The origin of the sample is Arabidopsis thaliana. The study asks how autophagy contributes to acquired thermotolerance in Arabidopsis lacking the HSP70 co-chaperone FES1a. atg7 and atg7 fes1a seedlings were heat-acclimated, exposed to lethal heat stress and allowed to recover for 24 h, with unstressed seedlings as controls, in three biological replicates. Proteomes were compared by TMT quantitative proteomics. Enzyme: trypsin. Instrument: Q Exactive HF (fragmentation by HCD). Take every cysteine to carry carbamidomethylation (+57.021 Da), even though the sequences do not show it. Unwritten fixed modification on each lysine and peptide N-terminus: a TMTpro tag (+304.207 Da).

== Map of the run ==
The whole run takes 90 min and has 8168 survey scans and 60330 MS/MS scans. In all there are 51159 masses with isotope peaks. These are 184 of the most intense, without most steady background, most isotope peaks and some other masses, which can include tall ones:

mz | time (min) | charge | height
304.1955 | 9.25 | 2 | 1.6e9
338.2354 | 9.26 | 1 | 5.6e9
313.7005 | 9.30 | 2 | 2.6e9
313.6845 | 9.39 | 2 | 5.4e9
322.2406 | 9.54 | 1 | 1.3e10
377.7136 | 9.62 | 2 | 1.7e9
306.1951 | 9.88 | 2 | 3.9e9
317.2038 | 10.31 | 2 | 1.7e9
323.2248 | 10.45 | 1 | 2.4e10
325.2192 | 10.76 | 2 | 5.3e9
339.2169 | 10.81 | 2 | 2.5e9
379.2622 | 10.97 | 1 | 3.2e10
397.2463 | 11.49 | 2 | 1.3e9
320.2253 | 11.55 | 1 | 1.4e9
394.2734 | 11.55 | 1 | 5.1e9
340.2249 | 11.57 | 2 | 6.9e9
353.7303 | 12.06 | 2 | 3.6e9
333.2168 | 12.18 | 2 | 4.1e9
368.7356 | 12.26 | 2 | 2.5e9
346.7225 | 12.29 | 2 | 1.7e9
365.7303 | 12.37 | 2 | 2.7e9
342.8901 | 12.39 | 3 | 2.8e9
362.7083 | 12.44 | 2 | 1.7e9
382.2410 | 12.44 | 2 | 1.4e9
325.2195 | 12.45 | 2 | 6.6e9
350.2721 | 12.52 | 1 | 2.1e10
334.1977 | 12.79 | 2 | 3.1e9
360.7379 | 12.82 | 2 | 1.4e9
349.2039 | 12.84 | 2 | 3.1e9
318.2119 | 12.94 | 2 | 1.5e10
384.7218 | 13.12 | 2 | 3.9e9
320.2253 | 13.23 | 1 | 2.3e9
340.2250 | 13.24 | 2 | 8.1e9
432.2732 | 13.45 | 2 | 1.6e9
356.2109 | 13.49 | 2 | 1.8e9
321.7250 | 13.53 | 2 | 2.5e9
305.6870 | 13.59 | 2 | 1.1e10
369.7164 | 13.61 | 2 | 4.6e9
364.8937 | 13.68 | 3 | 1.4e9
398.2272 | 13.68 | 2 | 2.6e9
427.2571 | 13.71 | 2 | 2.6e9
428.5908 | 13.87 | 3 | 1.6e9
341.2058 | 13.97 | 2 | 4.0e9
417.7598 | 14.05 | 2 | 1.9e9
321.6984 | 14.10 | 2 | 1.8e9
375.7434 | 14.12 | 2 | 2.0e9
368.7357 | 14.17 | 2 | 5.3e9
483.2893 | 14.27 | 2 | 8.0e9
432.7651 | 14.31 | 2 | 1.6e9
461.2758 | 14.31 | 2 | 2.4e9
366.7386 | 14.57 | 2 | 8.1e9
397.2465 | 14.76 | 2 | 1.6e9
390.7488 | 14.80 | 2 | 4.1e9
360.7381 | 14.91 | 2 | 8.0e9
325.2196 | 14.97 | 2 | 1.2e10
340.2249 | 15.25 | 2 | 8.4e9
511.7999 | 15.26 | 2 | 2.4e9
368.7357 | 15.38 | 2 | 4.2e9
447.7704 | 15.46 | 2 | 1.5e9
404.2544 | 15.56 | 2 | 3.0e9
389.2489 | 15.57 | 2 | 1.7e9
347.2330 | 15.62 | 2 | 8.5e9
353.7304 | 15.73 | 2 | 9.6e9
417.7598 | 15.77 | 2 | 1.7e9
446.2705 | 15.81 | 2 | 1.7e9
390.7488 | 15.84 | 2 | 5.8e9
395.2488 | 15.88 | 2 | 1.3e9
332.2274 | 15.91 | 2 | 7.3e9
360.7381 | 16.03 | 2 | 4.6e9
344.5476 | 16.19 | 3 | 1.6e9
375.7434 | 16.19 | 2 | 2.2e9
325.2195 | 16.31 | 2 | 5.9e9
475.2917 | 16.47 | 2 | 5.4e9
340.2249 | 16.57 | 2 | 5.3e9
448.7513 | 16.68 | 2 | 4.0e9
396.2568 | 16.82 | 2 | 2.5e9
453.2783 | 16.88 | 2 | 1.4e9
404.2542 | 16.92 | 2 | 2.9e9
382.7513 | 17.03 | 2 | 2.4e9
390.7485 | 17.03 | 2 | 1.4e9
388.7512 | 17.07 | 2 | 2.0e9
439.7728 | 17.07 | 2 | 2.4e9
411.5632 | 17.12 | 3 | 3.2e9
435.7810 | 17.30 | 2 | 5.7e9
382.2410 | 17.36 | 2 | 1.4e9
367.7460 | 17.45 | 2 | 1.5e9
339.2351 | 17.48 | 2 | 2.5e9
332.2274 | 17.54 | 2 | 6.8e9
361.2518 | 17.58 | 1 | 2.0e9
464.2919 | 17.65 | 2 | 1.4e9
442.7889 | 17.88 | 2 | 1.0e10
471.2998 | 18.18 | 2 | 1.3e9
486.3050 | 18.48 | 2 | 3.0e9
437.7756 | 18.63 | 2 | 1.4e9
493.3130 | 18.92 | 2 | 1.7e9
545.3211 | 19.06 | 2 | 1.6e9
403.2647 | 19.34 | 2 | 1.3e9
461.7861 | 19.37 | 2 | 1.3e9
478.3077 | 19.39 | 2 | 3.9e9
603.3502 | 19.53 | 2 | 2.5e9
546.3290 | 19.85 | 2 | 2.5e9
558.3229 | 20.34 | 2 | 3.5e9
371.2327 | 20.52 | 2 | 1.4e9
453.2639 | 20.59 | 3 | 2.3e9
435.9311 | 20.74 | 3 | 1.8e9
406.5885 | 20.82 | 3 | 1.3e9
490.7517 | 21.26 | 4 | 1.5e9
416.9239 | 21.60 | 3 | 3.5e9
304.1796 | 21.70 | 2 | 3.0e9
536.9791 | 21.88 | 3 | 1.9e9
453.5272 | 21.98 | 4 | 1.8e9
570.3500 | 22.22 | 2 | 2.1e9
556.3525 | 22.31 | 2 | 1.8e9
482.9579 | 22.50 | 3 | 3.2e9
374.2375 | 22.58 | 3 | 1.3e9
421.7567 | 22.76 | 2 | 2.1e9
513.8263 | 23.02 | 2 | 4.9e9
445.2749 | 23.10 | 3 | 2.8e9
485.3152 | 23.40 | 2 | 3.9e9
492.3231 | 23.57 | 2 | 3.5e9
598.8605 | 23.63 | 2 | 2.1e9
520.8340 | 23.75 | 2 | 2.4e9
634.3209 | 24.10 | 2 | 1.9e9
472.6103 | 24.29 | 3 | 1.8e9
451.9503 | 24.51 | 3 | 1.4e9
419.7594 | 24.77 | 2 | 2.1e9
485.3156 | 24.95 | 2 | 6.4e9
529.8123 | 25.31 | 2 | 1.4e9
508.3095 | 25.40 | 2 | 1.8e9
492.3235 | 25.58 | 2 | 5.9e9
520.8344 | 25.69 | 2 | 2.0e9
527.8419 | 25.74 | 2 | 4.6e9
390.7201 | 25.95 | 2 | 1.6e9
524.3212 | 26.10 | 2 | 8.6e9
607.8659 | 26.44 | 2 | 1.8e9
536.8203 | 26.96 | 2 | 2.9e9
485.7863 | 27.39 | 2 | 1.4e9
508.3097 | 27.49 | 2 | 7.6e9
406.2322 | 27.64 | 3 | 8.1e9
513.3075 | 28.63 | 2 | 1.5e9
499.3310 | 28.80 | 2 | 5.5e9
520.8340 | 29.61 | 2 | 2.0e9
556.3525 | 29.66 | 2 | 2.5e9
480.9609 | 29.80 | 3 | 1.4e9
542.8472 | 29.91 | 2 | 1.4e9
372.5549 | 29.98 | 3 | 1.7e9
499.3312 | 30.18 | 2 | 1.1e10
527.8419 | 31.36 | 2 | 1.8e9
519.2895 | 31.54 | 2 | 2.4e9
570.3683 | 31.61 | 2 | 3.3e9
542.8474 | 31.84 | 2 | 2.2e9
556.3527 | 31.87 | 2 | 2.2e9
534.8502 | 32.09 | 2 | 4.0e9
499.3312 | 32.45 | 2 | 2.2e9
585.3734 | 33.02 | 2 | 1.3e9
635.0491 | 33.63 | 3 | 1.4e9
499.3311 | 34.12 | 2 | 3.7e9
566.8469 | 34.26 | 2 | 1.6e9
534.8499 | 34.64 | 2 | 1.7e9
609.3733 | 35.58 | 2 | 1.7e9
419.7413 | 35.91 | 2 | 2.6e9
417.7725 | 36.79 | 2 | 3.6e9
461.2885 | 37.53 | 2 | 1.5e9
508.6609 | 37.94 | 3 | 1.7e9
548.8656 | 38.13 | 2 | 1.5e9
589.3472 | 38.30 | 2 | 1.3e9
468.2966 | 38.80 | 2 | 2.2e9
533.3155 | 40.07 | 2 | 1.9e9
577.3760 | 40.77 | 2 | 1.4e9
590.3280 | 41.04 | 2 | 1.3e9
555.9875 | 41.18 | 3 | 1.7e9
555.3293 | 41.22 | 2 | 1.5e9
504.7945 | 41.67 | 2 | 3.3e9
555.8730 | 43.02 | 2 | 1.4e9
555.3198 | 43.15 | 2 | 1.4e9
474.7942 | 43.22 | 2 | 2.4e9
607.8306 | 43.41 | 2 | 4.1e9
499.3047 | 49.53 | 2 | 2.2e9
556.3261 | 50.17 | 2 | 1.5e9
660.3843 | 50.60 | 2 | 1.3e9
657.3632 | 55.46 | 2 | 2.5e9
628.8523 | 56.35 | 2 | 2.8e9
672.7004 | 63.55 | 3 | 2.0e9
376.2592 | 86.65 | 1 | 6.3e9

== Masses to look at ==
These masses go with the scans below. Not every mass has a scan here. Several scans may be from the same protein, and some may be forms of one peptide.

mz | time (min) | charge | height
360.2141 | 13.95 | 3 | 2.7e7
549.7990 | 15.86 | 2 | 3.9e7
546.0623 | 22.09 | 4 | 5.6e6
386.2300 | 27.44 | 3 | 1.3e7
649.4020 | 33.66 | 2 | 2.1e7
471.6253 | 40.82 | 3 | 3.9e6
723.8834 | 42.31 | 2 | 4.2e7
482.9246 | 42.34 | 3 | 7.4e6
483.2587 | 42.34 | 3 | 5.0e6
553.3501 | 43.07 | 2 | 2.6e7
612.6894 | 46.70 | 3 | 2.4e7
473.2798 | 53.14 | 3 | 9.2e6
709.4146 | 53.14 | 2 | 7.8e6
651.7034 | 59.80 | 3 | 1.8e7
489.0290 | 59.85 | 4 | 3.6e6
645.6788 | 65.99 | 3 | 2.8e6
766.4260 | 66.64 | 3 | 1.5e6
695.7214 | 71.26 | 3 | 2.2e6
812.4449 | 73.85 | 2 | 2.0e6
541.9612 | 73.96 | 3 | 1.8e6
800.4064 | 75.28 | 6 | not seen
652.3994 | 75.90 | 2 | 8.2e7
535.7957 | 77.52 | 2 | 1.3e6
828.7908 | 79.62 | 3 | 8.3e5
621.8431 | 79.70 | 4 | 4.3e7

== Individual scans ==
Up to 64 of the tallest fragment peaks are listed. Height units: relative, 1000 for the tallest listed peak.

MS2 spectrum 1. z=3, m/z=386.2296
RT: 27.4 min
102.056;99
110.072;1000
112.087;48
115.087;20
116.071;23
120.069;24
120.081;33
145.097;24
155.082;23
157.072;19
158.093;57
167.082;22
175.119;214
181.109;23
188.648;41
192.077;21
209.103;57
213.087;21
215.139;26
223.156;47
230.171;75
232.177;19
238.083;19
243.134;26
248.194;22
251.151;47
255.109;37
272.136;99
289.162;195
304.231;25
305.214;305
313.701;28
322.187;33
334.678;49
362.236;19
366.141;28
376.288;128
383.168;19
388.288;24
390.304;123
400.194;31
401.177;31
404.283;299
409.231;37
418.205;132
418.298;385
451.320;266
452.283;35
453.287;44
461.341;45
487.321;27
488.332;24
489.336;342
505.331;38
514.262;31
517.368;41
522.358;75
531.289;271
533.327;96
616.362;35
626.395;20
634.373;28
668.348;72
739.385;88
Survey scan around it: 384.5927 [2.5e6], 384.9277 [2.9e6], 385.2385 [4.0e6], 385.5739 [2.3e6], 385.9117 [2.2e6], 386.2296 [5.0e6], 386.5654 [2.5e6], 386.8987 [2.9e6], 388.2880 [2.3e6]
Peptide call: LAHLENR
Assignment confidence: 99%
Protein: Trans-Golgi network-localized SYP41-interacting protein 1 (TNO1, F4I9A2)
Interpreted peaks: 102.06 imm(E), 110.07 imm(H), 112.09 imm(R-NH3), 158.09 y1-NH3, 175.12 y1, 181.11 internal-AH-CO, 209.10 internal-AH, 215.14 internal-LE-CO, 223.16 internal-HL-CO, 243.13 internal-LE, 251.15 internal-HL, 272.14 y2-NH3, 289.16 y2, 305.21 intact tag, 313.70 b3++, 322.19 internal-AHL, 334.68 y5++, 390.30 a1, 400.19 y3-H2O, 401.18 y3-NH3, 418.21 y3, 418.30 b1, 461.34 a2, 489.34 b2, 514.26 y4-NH3, 531.29 y4, 626.40 b3, 668.35 y5, 739.39 y6

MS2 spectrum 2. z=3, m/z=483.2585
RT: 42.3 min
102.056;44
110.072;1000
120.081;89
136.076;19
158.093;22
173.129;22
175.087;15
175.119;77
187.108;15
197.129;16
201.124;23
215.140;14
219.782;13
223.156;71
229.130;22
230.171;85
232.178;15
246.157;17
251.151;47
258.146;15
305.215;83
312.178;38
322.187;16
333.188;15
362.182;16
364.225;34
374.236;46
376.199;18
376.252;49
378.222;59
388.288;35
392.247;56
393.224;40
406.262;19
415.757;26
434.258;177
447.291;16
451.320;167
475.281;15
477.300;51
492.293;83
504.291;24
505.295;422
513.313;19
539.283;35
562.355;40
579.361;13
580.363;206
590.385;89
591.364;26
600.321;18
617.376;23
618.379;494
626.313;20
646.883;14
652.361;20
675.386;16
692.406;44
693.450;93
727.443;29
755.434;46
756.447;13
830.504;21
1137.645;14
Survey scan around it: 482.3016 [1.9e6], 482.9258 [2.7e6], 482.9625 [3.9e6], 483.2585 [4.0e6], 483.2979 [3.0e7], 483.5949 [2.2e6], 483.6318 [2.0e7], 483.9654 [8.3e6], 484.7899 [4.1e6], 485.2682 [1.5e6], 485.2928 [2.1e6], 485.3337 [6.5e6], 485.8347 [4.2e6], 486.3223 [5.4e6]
Peptide call: SM(+15.99)SETVVFAR isolated at M+1
Assignment confidence: 90%
Protein: Thioredoxin-like protein CDSP32, chloroplastic (CDSP32, Q9SGS4)
Interpreted peaks: 102.06 imm(E), 120.08 imm(F), 158.09 y1-NH3, 175.12 y1, 229.13 y2-NH3, 246.16 y2, 305.22 intact tag, 376.20 y3-NH3, 392.25 b1, 393.22 y3, 475.28 b2-CH4SO, 492.29 y4, 539.28 b2, 591.36 y5, 626.31 b3, 675.39 y6-NH3, 692.41 y6

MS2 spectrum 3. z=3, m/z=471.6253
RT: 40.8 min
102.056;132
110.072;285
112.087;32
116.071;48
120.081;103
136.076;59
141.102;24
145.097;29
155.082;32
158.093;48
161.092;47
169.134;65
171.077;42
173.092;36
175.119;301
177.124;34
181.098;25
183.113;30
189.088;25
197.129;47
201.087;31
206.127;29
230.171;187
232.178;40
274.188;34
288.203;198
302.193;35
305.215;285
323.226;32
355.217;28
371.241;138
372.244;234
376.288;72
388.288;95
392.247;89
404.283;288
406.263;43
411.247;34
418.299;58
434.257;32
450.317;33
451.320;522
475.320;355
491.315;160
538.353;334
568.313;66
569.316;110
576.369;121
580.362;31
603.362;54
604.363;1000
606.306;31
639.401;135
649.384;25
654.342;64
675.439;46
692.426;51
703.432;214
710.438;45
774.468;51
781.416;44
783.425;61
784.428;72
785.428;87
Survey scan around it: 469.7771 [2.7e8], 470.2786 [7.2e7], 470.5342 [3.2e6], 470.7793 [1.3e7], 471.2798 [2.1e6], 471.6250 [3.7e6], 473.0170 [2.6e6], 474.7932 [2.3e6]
Peptide call: VAEVATSK
Assignment confidence: 99%
Protein: RAP domain-containing protein, chloroplastic (RAP, Q8VZE7)
Interpreted peaks: 102.06 imm(E), 145.10 internal-AT-CO, 155.08 internal-AT-H2O, 161.09 internal-TS-CO, 171.08 internal-TS-H2O, 173.09 internal-AT, 189.09 internal-TS, 201.09 internal-AE, 305.22 intact tag, 376.29 a1, 404.28 b1, 451.32 y1, 475.32 b2, 538.35 y2, 576.37 a3, 604.36 b3, 639.40 y3, 675.44 a4, 692.43 y4-H2O, 703.43 b4, 710.44 y4, 774.47 b5

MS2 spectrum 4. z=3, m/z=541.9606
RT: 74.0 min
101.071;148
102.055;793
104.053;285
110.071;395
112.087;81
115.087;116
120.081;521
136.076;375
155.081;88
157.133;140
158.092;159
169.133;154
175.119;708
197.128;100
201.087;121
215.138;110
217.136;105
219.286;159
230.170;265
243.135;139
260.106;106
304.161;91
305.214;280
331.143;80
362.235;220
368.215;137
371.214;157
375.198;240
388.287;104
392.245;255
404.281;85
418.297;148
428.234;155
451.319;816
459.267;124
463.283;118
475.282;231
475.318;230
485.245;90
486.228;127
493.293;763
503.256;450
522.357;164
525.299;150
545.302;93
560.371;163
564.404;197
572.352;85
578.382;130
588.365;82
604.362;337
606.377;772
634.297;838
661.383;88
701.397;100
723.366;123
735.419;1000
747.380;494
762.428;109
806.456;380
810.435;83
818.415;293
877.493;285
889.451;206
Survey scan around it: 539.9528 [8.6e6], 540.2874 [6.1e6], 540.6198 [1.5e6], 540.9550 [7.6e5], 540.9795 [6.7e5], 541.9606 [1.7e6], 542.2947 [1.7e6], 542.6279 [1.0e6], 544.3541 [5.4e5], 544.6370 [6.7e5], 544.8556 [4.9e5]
Peptide call: STLEAALMQAER
Assignment confidence: 99%
Protein: Trans-Golgi network-localized SYP41-interacting protein 1 (TNO1, F4I9A2)
Interpreted peaks: 101.07 imm(Q), 102.06 imm(E), 104.05 imm(M), 112.09 imm(R-NH3), 158.09 y1-NH3, 175.12 y1, 197.13 internal-TL-H2O, 201.09 internal-EA, 215.14 internal-TL, 243.14 internal-LE, 260.11 internal-MQ, 304.16 y2, 305.21 intact tag, 331.14 internal-MQA, 375.20 y3, 392.25 b1, 475.28 b2-H2O, 485.25 y4-H2O, 486.23 y4-NH3, 493.29 b2, 503.26 y4, 578.38 a3, 588.37 b3-H2O, 606.38 b3, 634.30 y5, 735.42 b4, 747.38 y6, 806.46 b5, 818.42 y7, 877.49 b6, 889.45 y8

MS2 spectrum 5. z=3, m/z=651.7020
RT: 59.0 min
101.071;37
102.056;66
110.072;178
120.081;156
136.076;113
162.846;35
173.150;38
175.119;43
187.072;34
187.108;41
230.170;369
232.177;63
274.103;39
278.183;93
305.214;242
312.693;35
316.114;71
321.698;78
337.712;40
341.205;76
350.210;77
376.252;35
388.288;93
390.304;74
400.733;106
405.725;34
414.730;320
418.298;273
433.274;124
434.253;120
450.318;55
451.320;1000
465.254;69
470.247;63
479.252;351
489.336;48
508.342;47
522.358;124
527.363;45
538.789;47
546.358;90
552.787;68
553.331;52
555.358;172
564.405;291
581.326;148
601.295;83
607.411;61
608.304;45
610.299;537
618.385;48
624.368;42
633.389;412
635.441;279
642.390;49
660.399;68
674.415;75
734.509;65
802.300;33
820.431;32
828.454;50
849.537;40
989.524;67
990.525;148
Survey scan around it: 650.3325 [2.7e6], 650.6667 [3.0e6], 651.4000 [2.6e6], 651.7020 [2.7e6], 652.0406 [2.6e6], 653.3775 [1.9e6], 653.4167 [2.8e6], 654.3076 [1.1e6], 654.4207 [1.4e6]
Peptide call: IHSGEEFDVALK
Assignment confidence: 99%
Protein: Thioredoxin-like protein CDSP32, chloroplastic (CDSP32, Q9SGS4)
Interpreted peaks: 102.06 imm(E), 110.07 imm(H), 120.08 imm(F), 187.07 internal-GE, 274.10 internal-SGE, 278.18 b2++, 305.21 intact tag, 312.69 b3-H2O++, 316.11 internal-GEE, 321.70 b3++, 341.21 b4-H2O++, 350.21 b4++, 390.30 a1, 405.73 b5-H2O++, 414.73 b5++, 418.30 b1, 451.32 y1, 470.25 b6-H2O++, 479.25 b6++, 527.36 a2, 552.79 b7++, 555.36 b2, 564.41 y2, 601.30 b8-H2O++, 610.30 b8++, 635.44 y3, 642.39 b3, 734.51 y4, 828.45 b5, 849.54 y5

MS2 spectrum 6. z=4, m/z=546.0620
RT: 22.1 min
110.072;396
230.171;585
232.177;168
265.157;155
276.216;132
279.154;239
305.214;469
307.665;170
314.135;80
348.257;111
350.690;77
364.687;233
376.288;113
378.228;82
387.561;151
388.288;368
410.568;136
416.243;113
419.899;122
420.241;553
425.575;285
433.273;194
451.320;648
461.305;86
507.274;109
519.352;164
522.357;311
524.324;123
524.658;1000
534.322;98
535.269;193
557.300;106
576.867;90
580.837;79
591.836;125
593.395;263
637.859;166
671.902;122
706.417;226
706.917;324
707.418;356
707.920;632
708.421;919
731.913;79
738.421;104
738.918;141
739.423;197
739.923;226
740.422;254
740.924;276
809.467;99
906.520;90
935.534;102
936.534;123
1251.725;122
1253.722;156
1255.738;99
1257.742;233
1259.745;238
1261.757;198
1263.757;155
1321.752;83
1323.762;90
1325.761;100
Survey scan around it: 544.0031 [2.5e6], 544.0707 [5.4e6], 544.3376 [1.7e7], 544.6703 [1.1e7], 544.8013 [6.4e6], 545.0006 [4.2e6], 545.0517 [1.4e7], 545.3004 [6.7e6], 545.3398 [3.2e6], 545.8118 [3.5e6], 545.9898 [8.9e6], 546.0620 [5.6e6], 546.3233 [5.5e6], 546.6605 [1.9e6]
Peptide call: DHGNKNPTDAAK isolated at M+1
Assignment confidence: 99%
Protein: Probable disease resistance protein At5g45510 (At5g45510, Q8VZC7)
Interpreted peaks: 110.07 imm(H), 279.15 b2++, 305.21 intact tag, 307.67 b3++, 314.14 internal-PTD, 364.69 b4++, 387.56 b5+++, 420.24 b1, 425.58 b6+++, 451.32 y1, 522.36 y2, 557.30 b2, 580.84 b5++, 593.40 y3, 637.86 b6++, 708.42 y4, 809.47 y5, 906.52 y6

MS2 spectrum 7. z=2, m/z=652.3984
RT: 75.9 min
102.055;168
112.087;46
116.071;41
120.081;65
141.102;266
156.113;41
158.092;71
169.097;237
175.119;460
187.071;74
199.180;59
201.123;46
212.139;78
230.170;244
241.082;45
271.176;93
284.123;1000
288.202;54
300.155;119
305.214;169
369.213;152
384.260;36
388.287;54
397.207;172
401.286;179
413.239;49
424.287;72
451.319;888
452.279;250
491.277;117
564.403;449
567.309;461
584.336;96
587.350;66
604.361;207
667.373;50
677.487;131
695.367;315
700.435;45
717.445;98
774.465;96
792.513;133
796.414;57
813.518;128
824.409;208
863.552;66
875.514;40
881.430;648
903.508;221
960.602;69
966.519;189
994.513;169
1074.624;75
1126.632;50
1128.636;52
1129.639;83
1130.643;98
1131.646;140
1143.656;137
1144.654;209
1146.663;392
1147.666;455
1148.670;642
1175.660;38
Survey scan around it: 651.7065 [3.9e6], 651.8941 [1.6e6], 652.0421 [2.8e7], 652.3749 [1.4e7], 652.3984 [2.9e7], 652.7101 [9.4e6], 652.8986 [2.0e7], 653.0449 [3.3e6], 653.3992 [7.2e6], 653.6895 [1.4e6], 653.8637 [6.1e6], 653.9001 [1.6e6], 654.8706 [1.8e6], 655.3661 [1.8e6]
Peptide call: GELIGEILR
Assignment confidence: 99%
Protein: Thioredoxin-like protein CDSP32, chloroplastic (CDSP32, Q9SGS4)
Interpreted peaks: 102.06 imm(E), 112.09 imm(R-NH3), 158.09 y1-NH3, 175.12 y1, 271.18 y2-NH3, 288.20 y2, 305.21 intact tag, 384.26 y3-NH3, 401.29 y3, 491.28 b2, 587.35 y5, 604.36 b3, 700.44 y6, 717.45 b4, 774.47 b5, 813.52 y7, 875.51 a6, 903.51 b6
Likely co-fragmented peptide: FDQEGLPADLIK, charge 3, m/z 652.04; its peaks: 451.32 y1, 564.40 y2, 567.31 b2, 677.49 y3, 695.37 b3, 792.51 y4, 824.41 b4, 863.55 y5, 881.43 b5, 960.60 y6, 994.51 b6

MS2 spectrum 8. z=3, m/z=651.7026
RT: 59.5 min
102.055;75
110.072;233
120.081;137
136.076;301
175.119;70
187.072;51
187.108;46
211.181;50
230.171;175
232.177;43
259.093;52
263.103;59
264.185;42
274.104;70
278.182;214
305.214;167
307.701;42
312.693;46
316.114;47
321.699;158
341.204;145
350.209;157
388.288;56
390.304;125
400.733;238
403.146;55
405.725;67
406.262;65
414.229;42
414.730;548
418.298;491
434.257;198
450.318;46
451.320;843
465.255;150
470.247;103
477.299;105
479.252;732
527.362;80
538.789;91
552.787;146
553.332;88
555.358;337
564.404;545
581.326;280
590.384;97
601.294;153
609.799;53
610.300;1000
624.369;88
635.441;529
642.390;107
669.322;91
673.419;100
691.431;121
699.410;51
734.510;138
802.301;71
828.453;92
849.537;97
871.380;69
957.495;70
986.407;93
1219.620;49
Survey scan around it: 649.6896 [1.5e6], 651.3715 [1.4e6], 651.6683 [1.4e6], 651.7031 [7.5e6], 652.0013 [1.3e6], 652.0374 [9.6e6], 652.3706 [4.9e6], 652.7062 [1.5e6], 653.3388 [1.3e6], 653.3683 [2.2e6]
Same precursor as scan 5. Recurring here: that scan's b6++, b7++, b8++, y1, y2, y3, y4 and y5.
Peptide call: IHSGEEFDVALK
Assignment confidence: 99%
Protein: Thioredoxin-like protein CDSP32, chloroplastic (CDSP32, Q9SGS4)
Interpreted peaks: 102.06 imm(E), 110.07 imm(H), 120.08 imm(F), 187.07 internal-GE, 259.09 internal-EE, 263.10 internal-FD, 274.10 internal-SGE, 278.18 b2++, 305.21 intact tag, 312.69 b3-H2O++, 316.11 internal-GEE, 321.70 b3++, 341.20 b4-H2O++, 350.21 b4++, 390.30 a1, 403.15 internal-SGEE, 405.73 b5-H2O++, 414.73 b5++, 418.30 b1, 451.32 y1, 470.25 b6-H2O++, 479.25 b6++, 527.36 a2, 552.79 b7++, 555.36 b2, 564.40 y2, 601.29 b8-H2O++, 610.30 b8++, 635.44 y3, 642.39 b3, 699.41 b4, 734.51 y4, 828.45 b5, 849.54 y5, 957.50 b6

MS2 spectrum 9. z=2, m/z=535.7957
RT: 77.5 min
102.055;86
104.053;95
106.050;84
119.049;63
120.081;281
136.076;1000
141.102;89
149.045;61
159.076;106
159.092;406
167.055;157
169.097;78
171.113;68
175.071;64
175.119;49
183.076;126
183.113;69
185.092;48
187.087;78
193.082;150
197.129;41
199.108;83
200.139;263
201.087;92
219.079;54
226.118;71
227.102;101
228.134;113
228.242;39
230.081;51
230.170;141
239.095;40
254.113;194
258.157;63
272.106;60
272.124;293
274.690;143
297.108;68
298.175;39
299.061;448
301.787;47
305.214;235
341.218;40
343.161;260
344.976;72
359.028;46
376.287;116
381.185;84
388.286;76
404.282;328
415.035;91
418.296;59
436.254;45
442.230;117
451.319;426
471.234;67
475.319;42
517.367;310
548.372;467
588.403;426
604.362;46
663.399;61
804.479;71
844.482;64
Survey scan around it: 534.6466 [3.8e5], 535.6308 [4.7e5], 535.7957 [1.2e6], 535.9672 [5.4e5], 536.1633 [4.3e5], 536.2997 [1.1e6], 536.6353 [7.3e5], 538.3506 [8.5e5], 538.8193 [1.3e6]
Peptide call: unassigned

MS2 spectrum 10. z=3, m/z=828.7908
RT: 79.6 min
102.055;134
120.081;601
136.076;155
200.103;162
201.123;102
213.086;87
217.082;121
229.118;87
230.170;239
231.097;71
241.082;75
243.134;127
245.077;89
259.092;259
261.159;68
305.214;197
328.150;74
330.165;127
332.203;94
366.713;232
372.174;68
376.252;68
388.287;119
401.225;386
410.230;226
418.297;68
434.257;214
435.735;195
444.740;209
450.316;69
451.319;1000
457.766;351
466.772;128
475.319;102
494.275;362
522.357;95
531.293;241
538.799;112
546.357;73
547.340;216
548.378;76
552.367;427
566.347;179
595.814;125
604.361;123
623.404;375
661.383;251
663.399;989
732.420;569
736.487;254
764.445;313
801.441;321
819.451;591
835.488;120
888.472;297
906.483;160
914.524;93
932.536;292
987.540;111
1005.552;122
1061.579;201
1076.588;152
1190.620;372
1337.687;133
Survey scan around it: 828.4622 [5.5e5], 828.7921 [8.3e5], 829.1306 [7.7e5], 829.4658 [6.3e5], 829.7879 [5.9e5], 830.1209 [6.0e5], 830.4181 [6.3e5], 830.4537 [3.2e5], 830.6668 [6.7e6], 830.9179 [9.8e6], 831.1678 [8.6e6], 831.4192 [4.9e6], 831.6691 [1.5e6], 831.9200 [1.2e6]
Peptide call: AVADASSVASELDEVLATK
Assignment confidence: 99%
Protein: Trans-Golgi network-localized SYP41-interacting protein 1 (TNO1, F4I9A2)
Interpreted peaks: 102.06 imm(E), 305.21 intact tag, 330.17 internal-SEL, 376.25 b1, 451.32 y1, 475.32 b2, 546.36 b3, 552.37 y2, 623.40 y3, 661.38 b4, 732.42 b5, 736.49 y4, 801.44 b6-H2O, 819.45 b6, 888.47 b7-H2O, 906.48 b7, 987.54 b8-H2O, 1005.55 b8, 1076.59 b9

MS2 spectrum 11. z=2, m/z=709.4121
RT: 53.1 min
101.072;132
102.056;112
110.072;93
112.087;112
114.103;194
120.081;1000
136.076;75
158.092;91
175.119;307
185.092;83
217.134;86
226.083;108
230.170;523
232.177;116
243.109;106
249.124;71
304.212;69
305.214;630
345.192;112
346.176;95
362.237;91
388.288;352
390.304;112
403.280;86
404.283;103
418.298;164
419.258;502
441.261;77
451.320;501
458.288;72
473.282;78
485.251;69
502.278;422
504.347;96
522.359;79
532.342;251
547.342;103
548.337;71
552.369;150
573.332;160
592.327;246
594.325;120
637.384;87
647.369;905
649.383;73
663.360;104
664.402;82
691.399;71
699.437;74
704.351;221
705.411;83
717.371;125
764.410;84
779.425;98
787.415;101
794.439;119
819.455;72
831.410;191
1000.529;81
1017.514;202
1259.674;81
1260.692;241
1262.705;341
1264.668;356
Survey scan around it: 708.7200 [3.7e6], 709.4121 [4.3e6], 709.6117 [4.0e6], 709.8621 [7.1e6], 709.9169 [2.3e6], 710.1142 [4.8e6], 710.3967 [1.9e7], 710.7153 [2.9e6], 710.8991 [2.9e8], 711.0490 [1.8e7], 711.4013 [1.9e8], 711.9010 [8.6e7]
Peptide call: IEGSFEK
Assignment confidence: 95%
Protein: Probable disease resistance protein At5g45510 (At5g45510, Q8VZC7)
Interpreted peaks: 102.06 imm(E), 120.08 imm(F), 305.21 intact tag, 390.30 a1, 418.30 b1, 451.32 y1, 547.34 b2, 691.40 b4, 1000.53 y6
Likely co-fragmented peptide: TADLGGSSTTTEFTK, charge 3, m/z 708.72; its peaks: 552.37 y2, 592.33 b3, 699.44 y3, 705.41 b4, 819.46 b6

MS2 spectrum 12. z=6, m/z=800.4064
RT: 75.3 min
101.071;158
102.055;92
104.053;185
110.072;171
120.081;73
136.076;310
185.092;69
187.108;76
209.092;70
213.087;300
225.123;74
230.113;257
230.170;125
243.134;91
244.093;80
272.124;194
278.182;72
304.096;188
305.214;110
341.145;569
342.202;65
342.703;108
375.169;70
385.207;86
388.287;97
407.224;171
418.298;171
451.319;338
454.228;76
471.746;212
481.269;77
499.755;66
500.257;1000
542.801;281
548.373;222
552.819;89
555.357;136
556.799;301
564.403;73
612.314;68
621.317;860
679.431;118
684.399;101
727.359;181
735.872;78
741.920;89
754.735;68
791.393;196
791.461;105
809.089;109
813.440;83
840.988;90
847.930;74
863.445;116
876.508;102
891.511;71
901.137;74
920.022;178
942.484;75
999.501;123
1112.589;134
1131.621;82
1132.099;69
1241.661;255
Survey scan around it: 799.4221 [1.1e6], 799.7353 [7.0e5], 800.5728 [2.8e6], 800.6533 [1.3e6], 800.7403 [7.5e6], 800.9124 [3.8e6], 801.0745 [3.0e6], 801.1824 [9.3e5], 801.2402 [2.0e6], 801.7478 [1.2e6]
Peptide call: IHEEEGIEPDQLMGDVLYYGDNHSAVVQLHGRPDVEK
Assignment confidence: 99%
Protein: Thioredoxin-like protein CDSP32, chloroplastic (CDSP32, Q9SGS4)
Interpreted peaks: 101.07 imm(Q), 102.06 imm(E), 104.05 imm(M), 110.07 imm(H), 136.08 imm(Y), 185.09 internal-PD-CO, 213.09 internal-PD, 225.12 internal-IE-H2O, 243.13 internal-IE, 244.09 internal-DQ, 272.12 internal-GDV, 278.18 b2++, 304.10 internal-MGD, 305.21 intact tag, 341.15 internal-PDQ, 342.70 b3++, 385.21 internal-GDVL, 407.22 b4++, 418.30 b1, 451.32 y1, 454.23 internal-PDQL, 471.75 b5++, 500.26 b6++, 552.82 y7++, 555.36 b2, 556.80 b7++, 612.31 b8-H2O++, 621.32 b8++, 679.43 y3, 684.40 b3, 727.36 b10++, 741.92 y10++, 754.74 y18+++, 791.39 b11++, 791.46 y11++, 809.09 y19+++, 813.44 b4, 840.99 y12++, 847.93 b12++, 863.45 y20+++, 876.51 y13++, 891.51 y5, 901.14 y21+++, 920.02 y14++, 942.48 b5, 999.50 b6, 1112.59 b7

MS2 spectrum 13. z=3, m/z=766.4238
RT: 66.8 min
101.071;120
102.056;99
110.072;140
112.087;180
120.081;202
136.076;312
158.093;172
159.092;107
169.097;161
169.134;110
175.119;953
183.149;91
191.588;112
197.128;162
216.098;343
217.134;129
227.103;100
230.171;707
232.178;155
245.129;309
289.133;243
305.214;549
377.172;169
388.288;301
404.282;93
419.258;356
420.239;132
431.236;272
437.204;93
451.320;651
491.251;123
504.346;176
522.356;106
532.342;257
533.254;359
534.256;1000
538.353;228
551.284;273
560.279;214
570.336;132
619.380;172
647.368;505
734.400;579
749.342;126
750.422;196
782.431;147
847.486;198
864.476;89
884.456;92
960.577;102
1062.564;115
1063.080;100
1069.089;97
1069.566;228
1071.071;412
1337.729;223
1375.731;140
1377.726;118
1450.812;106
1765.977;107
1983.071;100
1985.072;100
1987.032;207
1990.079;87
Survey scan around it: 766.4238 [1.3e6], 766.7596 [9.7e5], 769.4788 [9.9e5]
Peptide call: NISDIISEKEEAQGR
Assignment confidence: 99%
Protein: Trans-Golgi network-localized SYP41-interacting protein 1 (TNO1, F4I9A2)
Interpreted peaks: 101.07 imm(Q), 102.06 imm(E), 112.09 imm(R-NH3), 158.09 y1-NH3, 175.12 y1, 305.21 intact tag, 419.26 b1, 431.24 y4, 504.35 a2, 532.34 b2, 560.28 y5, 619.38 b3, 734.40 b4, 782.43 y11++, 847.49 b5, 960.58 b6

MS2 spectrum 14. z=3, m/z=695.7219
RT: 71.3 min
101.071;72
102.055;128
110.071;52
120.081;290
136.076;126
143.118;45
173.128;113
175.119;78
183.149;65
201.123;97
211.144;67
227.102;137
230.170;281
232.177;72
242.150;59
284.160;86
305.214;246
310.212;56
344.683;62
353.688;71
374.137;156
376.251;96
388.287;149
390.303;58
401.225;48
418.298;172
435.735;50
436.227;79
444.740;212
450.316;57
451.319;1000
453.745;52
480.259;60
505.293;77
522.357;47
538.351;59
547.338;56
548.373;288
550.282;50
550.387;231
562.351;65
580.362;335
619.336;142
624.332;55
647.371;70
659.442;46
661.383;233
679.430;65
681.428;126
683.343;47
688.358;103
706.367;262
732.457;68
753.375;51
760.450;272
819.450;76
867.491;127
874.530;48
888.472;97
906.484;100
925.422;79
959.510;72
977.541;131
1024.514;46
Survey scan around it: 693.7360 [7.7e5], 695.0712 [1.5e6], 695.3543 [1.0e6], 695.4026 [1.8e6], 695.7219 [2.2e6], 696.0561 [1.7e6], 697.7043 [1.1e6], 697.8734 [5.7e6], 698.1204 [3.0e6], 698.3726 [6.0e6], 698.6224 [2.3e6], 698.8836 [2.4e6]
Peptide call: AENSLSALQGEMVK
Assignment confidence: 99%
Protein: Trans-Golgi network-localized SYP41-interacting protein 1 (TNO1, F4I9A2)
Interpreted peaks: 101.07 imm(Q), 102.06 imm(E), 305.21 intact tag, 376.25 b1, 451.32 y1, 505.29 b2, 550.39 y2, 619.34 b3, 681.43 y3, 688.36 b4-H2O, 706.37 b4, 819.45 b5, 867.49 y5, 888.47 b6-H2O, 906.48 b6, 959.51 b7-H2O

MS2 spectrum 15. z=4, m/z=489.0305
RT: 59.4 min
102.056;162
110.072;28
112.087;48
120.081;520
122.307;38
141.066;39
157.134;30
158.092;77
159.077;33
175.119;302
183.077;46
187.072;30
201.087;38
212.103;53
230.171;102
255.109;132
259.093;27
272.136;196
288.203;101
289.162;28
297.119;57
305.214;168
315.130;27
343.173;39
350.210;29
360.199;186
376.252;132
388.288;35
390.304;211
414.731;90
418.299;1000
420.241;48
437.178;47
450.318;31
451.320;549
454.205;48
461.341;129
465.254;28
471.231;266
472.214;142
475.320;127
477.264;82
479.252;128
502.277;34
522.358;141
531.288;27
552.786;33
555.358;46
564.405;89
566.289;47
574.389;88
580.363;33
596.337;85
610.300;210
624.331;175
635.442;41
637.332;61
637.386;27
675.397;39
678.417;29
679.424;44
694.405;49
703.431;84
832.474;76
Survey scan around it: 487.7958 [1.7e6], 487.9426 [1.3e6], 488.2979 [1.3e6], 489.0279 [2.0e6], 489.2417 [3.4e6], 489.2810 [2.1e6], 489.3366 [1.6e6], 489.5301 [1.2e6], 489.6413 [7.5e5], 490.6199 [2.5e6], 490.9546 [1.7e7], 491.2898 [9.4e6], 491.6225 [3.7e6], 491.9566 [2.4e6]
Same neutral mass as scan 8, at another charge and at about the same time. The peaks in common include that scan's b4++, b5++, b6++, b7++, b8++, y1, y2 and y3.
Peptide call: IHSGEEFDVALK
Assignment confidence: 99%
Protein: Thioredoxin-like protein CDSP32, chloroplastic (CDSP32, Q9SGS4)
Interpreted peaks: 102.06 imm(E), 110.07 imm(H), 120.08 imm(F), 159.08 internal-GE-CO, 187.07 internal-GE, 259.09 internal-EE, 305.21 intact tag, 350.21 b4++, 390.30 a1, 414.73 b5++, 418.30 b1, 451.32 y1, 479.25 b6++, 552.79 b7++, 555.36 b2, 564.41 y2, 610.30 b8++, 635.44 y3

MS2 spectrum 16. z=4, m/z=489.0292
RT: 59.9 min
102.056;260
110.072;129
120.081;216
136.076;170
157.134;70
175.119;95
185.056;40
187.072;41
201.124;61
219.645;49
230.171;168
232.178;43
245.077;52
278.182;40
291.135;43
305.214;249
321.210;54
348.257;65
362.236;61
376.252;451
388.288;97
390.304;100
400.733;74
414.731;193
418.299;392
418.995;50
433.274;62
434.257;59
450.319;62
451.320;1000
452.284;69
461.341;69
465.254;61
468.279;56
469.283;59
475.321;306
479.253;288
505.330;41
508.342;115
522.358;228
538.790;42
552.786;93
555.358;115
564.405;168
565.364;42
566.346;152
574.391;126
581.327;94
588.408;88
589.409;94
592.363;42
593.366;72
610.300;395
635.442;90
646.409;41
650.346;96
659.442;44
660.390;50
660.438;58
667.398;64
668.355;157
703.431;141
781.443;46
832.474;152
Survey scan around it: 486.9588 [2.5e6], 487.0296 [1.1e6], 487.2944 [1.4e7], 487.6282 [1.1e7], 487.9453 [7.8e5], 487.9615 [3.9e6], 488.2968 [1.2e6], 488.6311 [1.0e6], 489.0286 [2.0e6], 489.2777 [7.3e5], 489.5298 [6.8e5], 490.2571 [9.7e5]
Same neutral mass as scan 8, at another charge and at about the same time. The peaks in common include that scan's b2++, b5++, b6++, b7++, b8++, y1, y2 and y3.
Peptide call: IHSGEEFDVALK
Assignment confidence: 99%
Protein: Thioredoxin-like protein CDSP32, chloroplastic (CDSP32, Q9SGS4)
Interpreted peaks: 102.06 imm(E), 110.07 imm(H), 120.08 imm(F), 278.18 b2++, 305.21 intact tag, 390.30 a1, 414.73 b5++, 418.30 b1, 451.32 y1, 479.25 b6++, 552.79 b7++, 555.36 b2, 564.41 y2, 610.30 b8++, 635.44 y3

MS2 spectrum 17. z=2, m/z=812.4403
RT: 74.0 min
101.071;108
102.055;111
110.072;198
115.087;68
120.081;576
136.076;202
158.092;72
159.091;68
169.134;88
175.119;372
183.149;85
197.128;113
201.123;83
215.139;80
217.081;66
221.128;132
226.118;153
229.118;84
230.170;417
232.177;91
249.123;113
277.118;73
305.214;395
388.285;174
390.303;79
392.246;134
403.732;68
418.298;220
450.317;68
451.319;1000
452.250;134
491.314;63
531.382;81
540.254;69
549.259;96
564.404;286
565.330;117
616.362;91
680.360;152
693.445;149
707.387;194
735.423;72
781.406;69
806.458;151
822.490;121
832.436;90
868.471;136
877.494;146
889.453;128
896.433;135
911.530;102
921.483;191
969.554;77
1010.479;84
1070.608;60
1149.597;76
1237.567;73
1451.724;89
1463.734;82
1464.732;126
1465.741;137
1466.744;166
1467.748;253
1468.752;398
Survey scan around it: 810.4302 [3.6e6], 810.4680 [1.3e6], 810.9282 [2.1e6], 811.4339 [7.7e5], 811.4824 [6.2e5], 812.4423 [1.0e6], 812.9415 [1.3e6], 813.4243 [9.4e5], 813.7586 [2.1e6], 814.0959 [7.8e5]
The same neutral mass as scan 4, at another charge and at about the same time. Recurring here: scan 4's b1, b4, b5, b6, y1 and y8.
Peptide call: STLEAALMQAER
Assignment confidence: 90%
Protein: Trans-Golgi network-localized SYP41-interacting protein 1 (TNO1, F4I9A2)
Interpreted peaks: 101.07 imm(Q), 102.06 imm(E), 158.09 y1-NH3, 175.12 y1, 305.21 intact tag, 392.25 b1, 735.42 b4, 806.46 b5, 877.49 b6, 889.45 y8

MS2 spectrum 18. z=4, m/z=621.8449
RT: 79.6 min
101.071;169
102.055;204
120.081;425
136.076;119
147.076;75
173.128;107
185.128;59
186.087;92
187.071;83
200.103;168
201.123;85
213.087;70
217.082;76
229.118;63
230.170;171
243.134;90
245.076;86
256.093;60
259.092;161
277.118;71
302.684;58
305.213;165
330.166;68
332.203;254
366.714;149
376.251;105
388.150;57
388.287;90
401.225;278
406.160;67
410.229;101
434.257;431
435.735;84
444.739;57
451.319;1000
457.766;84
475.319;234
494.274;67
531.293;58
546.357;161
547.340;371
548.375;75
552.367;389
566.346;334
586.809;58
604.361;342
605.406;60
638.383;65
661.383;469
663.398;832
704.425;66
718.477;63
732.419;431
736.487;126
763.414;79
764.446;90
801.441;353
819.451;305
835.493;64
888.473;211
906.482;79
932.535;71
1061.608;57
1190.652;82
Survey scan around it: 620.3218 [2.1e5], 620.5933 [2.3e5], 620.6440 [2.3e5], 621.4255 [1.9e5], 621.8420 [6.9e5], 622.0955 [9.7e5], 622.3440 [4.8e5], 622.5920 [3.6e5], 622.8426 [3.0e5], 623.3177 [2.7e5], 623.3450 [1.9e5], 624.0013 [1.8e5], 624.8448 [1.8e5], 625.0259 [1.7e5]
Same neutral mass as scan 10, at another charge and at about the same time. Shared peaks include that scan's b3, b4, b5, b6, b7, y1, y2 and y4.
Peptide call: AVADASSVASELDEVLATK
Assignment confidence: 99%
Protein: Trans-Golgi network-localized SYP41-interacting protein 1 (TNO1, F4I9A2)
Interpreted peaks: 102.06 imm(E), 305.21 intact tag, 330.17 internal-SEL, 376.25 b1, 451.32 y1, 475.32 b2, 546.36 b3, 552.37 y2, 661.38 b4, 704.43 a5, 718.48 y4-H2O, 732.42 b5, 736.49 y4, 801.44 b6-H2O, 819.45 b6, 888.47 b7-H2O, 906.48 b7, 1061.61 y7-H2O

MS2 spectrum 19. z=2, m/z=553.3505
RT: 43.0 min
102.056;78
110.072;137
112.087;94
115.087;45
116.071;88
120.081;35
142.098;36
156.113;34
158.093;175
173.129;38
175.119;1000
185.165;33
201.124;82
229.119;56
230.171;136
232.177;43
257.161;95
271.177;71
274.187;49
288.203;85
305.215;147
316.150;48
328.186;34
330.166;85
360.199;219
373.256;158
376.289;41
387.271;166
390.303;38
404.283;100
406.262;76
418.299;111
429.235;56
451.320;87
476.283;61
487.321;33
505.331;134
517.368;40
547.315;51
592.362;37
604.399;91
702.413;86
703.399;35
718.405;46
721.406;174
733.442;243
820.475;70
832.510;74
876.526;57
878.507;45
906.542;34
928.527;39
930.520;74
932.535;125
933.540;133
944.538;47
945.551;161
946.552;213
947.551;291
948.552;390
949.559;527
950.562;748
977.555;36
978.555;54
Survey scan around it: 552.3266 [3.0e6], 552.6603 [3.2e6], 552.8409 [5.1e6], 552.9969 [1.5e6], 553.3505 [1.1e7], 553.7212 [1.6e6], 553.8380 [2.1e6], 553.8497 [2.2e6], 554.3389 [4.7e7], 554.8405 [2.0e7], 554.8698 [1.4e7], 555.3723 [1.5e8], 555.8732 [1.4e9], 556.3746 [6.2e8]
Peptide call: VTVEVVR
Assignment confidence: 90%
Protein: Protein AIG2 C (AIG2C, Q9MBH1)
Interpreted peaks: 102.06 imm(E), 112.09 imm(R-NH3), 158.09 y1-NH3, 175.12 y1, 257.16 y2-NH3, 274.19 y2, 305.22 intact tag, 328.19 internal-VEV, 330.17 internal-TVE, 373.26 y3, 376.29 a1, 404.28 b1, 429.24 internal-TVEV, 487.32 b2-H2O, 505.33 b2, 604.40 b3, 702.41 y6, 733.44 b4, 832.51 b5

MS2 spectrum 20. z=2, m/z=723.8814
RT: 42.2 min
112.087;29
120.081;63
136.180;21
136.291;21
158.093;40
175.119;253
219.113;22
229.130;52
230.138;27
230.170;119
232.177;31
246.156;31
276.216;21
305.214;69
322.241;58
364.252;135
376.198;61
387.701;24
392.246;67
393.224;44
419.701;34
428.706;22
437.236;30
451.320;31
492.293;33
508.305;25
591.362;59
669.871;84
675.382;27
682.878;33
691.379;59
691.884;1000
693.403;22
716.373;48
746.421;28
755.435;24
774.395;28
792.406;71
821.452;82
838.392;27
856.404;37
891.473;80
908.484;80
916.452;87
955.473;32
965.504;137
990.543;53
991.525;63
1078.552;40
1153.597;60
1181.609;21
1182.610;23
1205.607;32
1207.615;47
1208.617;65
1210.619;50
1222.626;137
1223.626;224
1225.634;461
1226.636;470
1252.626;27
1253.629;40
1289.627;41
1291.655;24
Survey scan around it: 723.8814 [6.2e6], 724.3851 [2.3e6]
Peptide call: SM(+15.99)SETVVFAR
Assignment confidence: 99%
Protein: Thioredoxin-like protein CDSP32, chloroplastic (CDSP32, Q9SGS4)
Interpreted peaks: 112.09 imm(R-NH3), 120.08 imm(F), 158.09 y1-NH3, 175.12 y1, 229.13 y2-NH3, 246.16 y2, 305.21 intact tag, 364.25 a1, 376.20 y3-NH3, 392.25 b1, 393.22 y3, 492.29 y4, 591.36 y5, 675.38 y6-NH3, 691.88 prec-CH4SO++, 792.41 b5-CH4SO, 821.45 y7, 838.39 b5-H2O, 856.40 b5, 891.47 b6-CH4SO, 908.48 y8, 955.47 b6, 990.54 b7-CH4SO, 991.53 y9-CH4SO

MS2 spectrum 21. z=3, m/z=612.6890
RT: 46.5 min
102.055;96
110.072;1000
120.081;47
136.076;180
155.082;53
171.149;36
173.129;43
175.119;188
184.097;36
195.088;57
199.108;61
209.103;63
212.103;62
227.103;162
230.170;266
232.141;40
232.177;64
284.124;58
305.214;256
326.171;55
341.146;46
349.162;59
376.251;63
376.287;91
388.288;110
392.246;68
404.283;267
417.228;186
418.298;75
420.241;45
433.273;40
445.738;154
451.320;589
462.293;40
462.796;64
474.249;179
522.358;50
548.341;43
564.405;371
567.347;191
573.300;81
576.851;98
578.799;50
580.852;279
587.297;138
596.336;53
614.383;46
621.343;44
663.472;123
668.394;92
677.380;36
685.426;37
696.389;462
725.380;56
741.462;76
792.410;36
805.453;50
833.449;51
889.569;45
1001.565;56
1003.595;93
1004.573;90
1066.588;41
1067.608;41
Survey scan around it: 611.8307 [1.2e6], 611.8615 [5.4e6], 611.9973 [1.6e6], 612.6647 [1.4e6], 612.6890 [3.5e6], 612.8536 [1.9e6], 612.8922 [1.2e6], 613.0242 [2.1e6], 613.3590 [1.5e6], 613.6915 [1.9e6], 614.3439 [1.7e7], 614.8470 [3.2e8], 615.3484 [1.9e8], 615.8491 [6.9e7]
Peptide call: VYEHGGPEVLK
Assignment confidence: 99%
Protein: Probable quinone oxidoreductase (At5g61510, A0A5S9YGR8)
Interpreted peaks: 102.06 imm(E), 110.07 imm(H), 136.08 imm(Y), 155.08 internal-GP, 195.09 internal-HG, 199.11 internal-PE-CO, 212.10 internal-GGP, 227.10 internal-PE, 284.12 internal-GPE, 305.21 intact tag, 326.17 internal-PEV, 341.15 internal-GGPE, 349.16 internal-HGGP, 376.29 a1, 404.28 b1, 417.23 b4++, 445.74 b5++, 451.32 y1, 474.25 b6++, 564.41 y2, 567.35 b2, 587.30 b8++, 663.47 y3, 668.39 a3, 696.39 b3, 805.45 a4, 833.45 b4, 889.57 y5

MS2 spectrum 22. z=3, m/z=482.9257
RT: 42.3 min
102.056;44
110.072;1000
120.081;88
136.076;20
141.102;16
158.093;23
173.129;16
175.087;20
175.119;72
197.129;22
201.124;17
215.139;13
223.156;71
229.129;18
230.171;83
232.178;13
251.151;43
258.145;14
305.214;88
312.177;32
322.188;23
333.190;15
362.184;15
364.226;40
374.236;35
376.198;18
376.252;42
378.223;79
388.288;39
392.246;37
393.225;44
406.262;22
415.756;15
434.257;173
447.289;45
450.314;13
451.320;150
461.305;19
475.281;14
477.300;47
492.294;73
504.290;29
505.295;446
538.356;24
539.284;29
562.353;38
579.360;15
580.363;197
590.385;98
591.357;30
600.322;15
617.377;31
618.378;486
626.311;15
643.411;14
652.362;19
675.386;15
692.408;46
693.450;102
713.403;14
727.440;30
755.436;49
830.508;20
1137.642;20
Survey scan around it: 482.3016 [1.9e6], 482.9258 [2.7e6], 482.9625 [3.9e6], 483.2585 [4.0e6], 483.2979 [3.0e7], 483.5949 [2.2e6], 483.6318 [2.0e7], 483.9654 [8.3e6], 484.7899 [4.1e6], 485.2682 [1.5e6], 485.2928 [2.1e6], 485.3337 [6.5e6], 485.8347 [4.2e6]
The same neutral mass as scan 20, at another charge and at about the same time. Recurring here: scan 20's b1, y1, y3, y4 and y5.
Peptide call: SM(+15.99)SETVVFAR
Assignment confidence: 90%
Protein: Thioredoxin-like protein CDSP32, chloroplastic (CDSP32, Q9SGS4)
Interpreted peaks: 102.06 imm(E), 120.08 imm(F), 158.09 y1-NH3, 175.12 y1, 229.13 y2-NH3, 305.21 intact tag, 376.20 y3-NH3, 392.25 b1, 393.23 y3, 475.28 b2-CH4SO, 492.29 y4, 539.28 b2, 591.36 y5, 626.31 b3, 675.39 y6-NH3, 692.41 y6
Likely co-fragmented peptide: EALHIEK, charge 3, m/z 483.30; its peaks: 451.32 y1, 505.30 b2, 580.36 y2, 618.38 b3, 693.45 y3, 755.44 b4, 830.51 y4

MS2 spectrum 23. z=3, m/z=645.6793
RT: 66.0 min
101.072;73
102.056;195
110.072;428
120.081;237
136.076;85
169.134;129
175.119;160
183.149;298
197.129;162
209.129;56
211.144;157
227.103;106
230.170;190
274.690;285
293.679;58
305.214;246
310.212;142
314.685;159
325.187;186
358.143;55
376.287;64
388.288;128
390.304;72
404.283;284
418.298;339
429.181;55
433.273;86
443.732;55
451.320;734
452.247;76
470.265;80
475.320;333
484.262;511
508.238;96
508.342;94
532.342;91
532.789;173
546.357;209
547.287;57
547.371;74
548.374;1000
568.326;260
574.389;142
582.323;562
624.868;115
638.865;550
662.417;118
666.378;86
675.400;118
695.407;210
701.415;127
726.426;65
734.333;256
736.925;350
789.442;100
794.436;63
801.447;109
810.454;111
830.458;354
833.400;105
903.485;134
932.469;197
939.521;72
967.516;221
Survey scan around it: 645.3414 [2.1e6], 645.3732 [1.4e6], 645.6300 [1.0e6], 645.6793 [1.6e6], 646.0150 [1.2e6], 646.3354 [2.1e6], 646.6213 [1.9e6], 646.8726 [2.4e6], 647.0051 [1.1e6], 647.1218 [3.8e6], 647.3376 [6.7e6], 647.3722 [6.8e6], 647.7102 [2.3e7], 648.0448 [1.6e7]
Peptide call: IQENNVVVPEMAMR isolated at M+1
Assignment confidence: 90%
Protein: Probable disease resistance protein At5g45510 (At5g45510, Q8VZC7)
Interpreted peaks: 101.07 imm(Q), 102.06 imm(E), 175.12 y1, 305.21 intact tag, 390.30 a1, 418.30 b1, 508.24 y4, 546.36 b2, 675.40 b3, 734.33 y6, 789.44 b4, 833.40 y7, 903.49 b5, 932.47 y8, 967.52 prec++

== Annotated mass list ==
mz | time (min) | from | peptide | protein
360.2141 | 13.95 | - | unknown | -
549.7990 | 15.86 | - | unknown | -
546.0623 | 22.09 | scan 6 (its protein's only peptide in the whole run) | DHGNKNPTDAAK isolated at M+1 | At5g45510 (rests on one peptide)
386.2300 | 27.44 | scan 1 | LAHLENR | TNO1
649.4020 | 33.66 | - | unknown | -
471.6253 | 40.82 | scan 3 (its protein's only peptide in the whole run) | VAEVATSK | RAP (rests on one peptide)
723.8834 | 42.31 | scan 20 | SM(+15.99)SETVVFAR | CDSP32
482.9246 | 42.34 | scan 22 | SM(+15.99)SETVVFAR | CDSP32
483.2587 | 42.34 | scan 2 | SM(+15.99)SETVVFAR isolated at M+1 | CDSP32
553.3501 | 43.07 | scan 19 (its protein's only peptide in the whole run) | VTVEVVR | AIG2C (rests on one peptide)
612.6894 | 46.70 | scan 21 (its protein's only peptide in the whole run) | VYEHGGPEVLK | Probable quinone oxidoreductase (A0A5S9YGR8) (rests on one peptide)
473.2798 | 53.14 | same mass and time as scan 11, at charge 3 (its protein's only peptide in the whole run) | IEGSFEK | At5g45510 (rests on one peptide)
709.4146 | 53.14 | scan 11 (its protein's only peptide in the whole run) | IEGSFEK | At5g45510 (rests on one peptide)
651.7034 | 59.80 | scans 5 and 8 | IHSGEEFDVALK | CDSP32
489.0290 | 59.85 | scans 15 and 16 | IHSGEEFDVALK | CDSP32
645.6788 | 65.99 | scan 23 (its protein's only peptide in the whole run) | IQENNVVVPEMAMR isolated at M+1 | At5g45510 (rests on one peptide)
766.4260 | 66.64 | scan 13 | NISDIISEKEEAQGR | TNO1
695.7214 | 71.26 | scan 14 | AENSLSALQGEMVK | TNO1
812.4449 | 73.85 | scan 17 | STLEAALMQAER | TNO1
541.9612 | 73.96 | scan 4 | STLEAALMQAER | TNO1
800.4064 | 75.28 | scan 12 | IHEEEGIEPDQLMGDVLYYGDNHSAVVQLHGRPDVEK | CDSP32
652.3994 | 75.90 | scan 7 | GELIGEILR | CDSP32
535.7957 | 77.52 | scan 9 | unknown | -
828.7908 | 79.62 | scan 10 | AVADASSVASELDEVLATK | TNO1
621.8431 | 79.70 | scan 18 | AVADASSVASELDEVLATK | TNO1

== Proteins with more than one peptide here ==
- Scans 1, 4, 10, 13, 14, 17 and 18: 5 peptides of Trans-Golgi network-localized SYP41-interacting protein 1 (TNO1, F4I9A2). These scans cover residues 210-216, 918-963 and 1058-1071 of its 1767 residues.
- Scans 2, 5, 7, 8, 12, 15, 16, 20 and 22: 4 peptides of Thioredoxin-like protein CDSP32, chloroplastic (CDSP32, Q9SGS4). These scans cover residues 78-89, 162-198, 235-244 and 286-294 of its 302 residues.
- Scans 6, 11 and 23: 3 peptides of Probable disease resistance protein At5g45510 (At5g45510, Q8VZC7). These scans cover residues 191-202, 542-555 and 922-928 of its 1222 residues.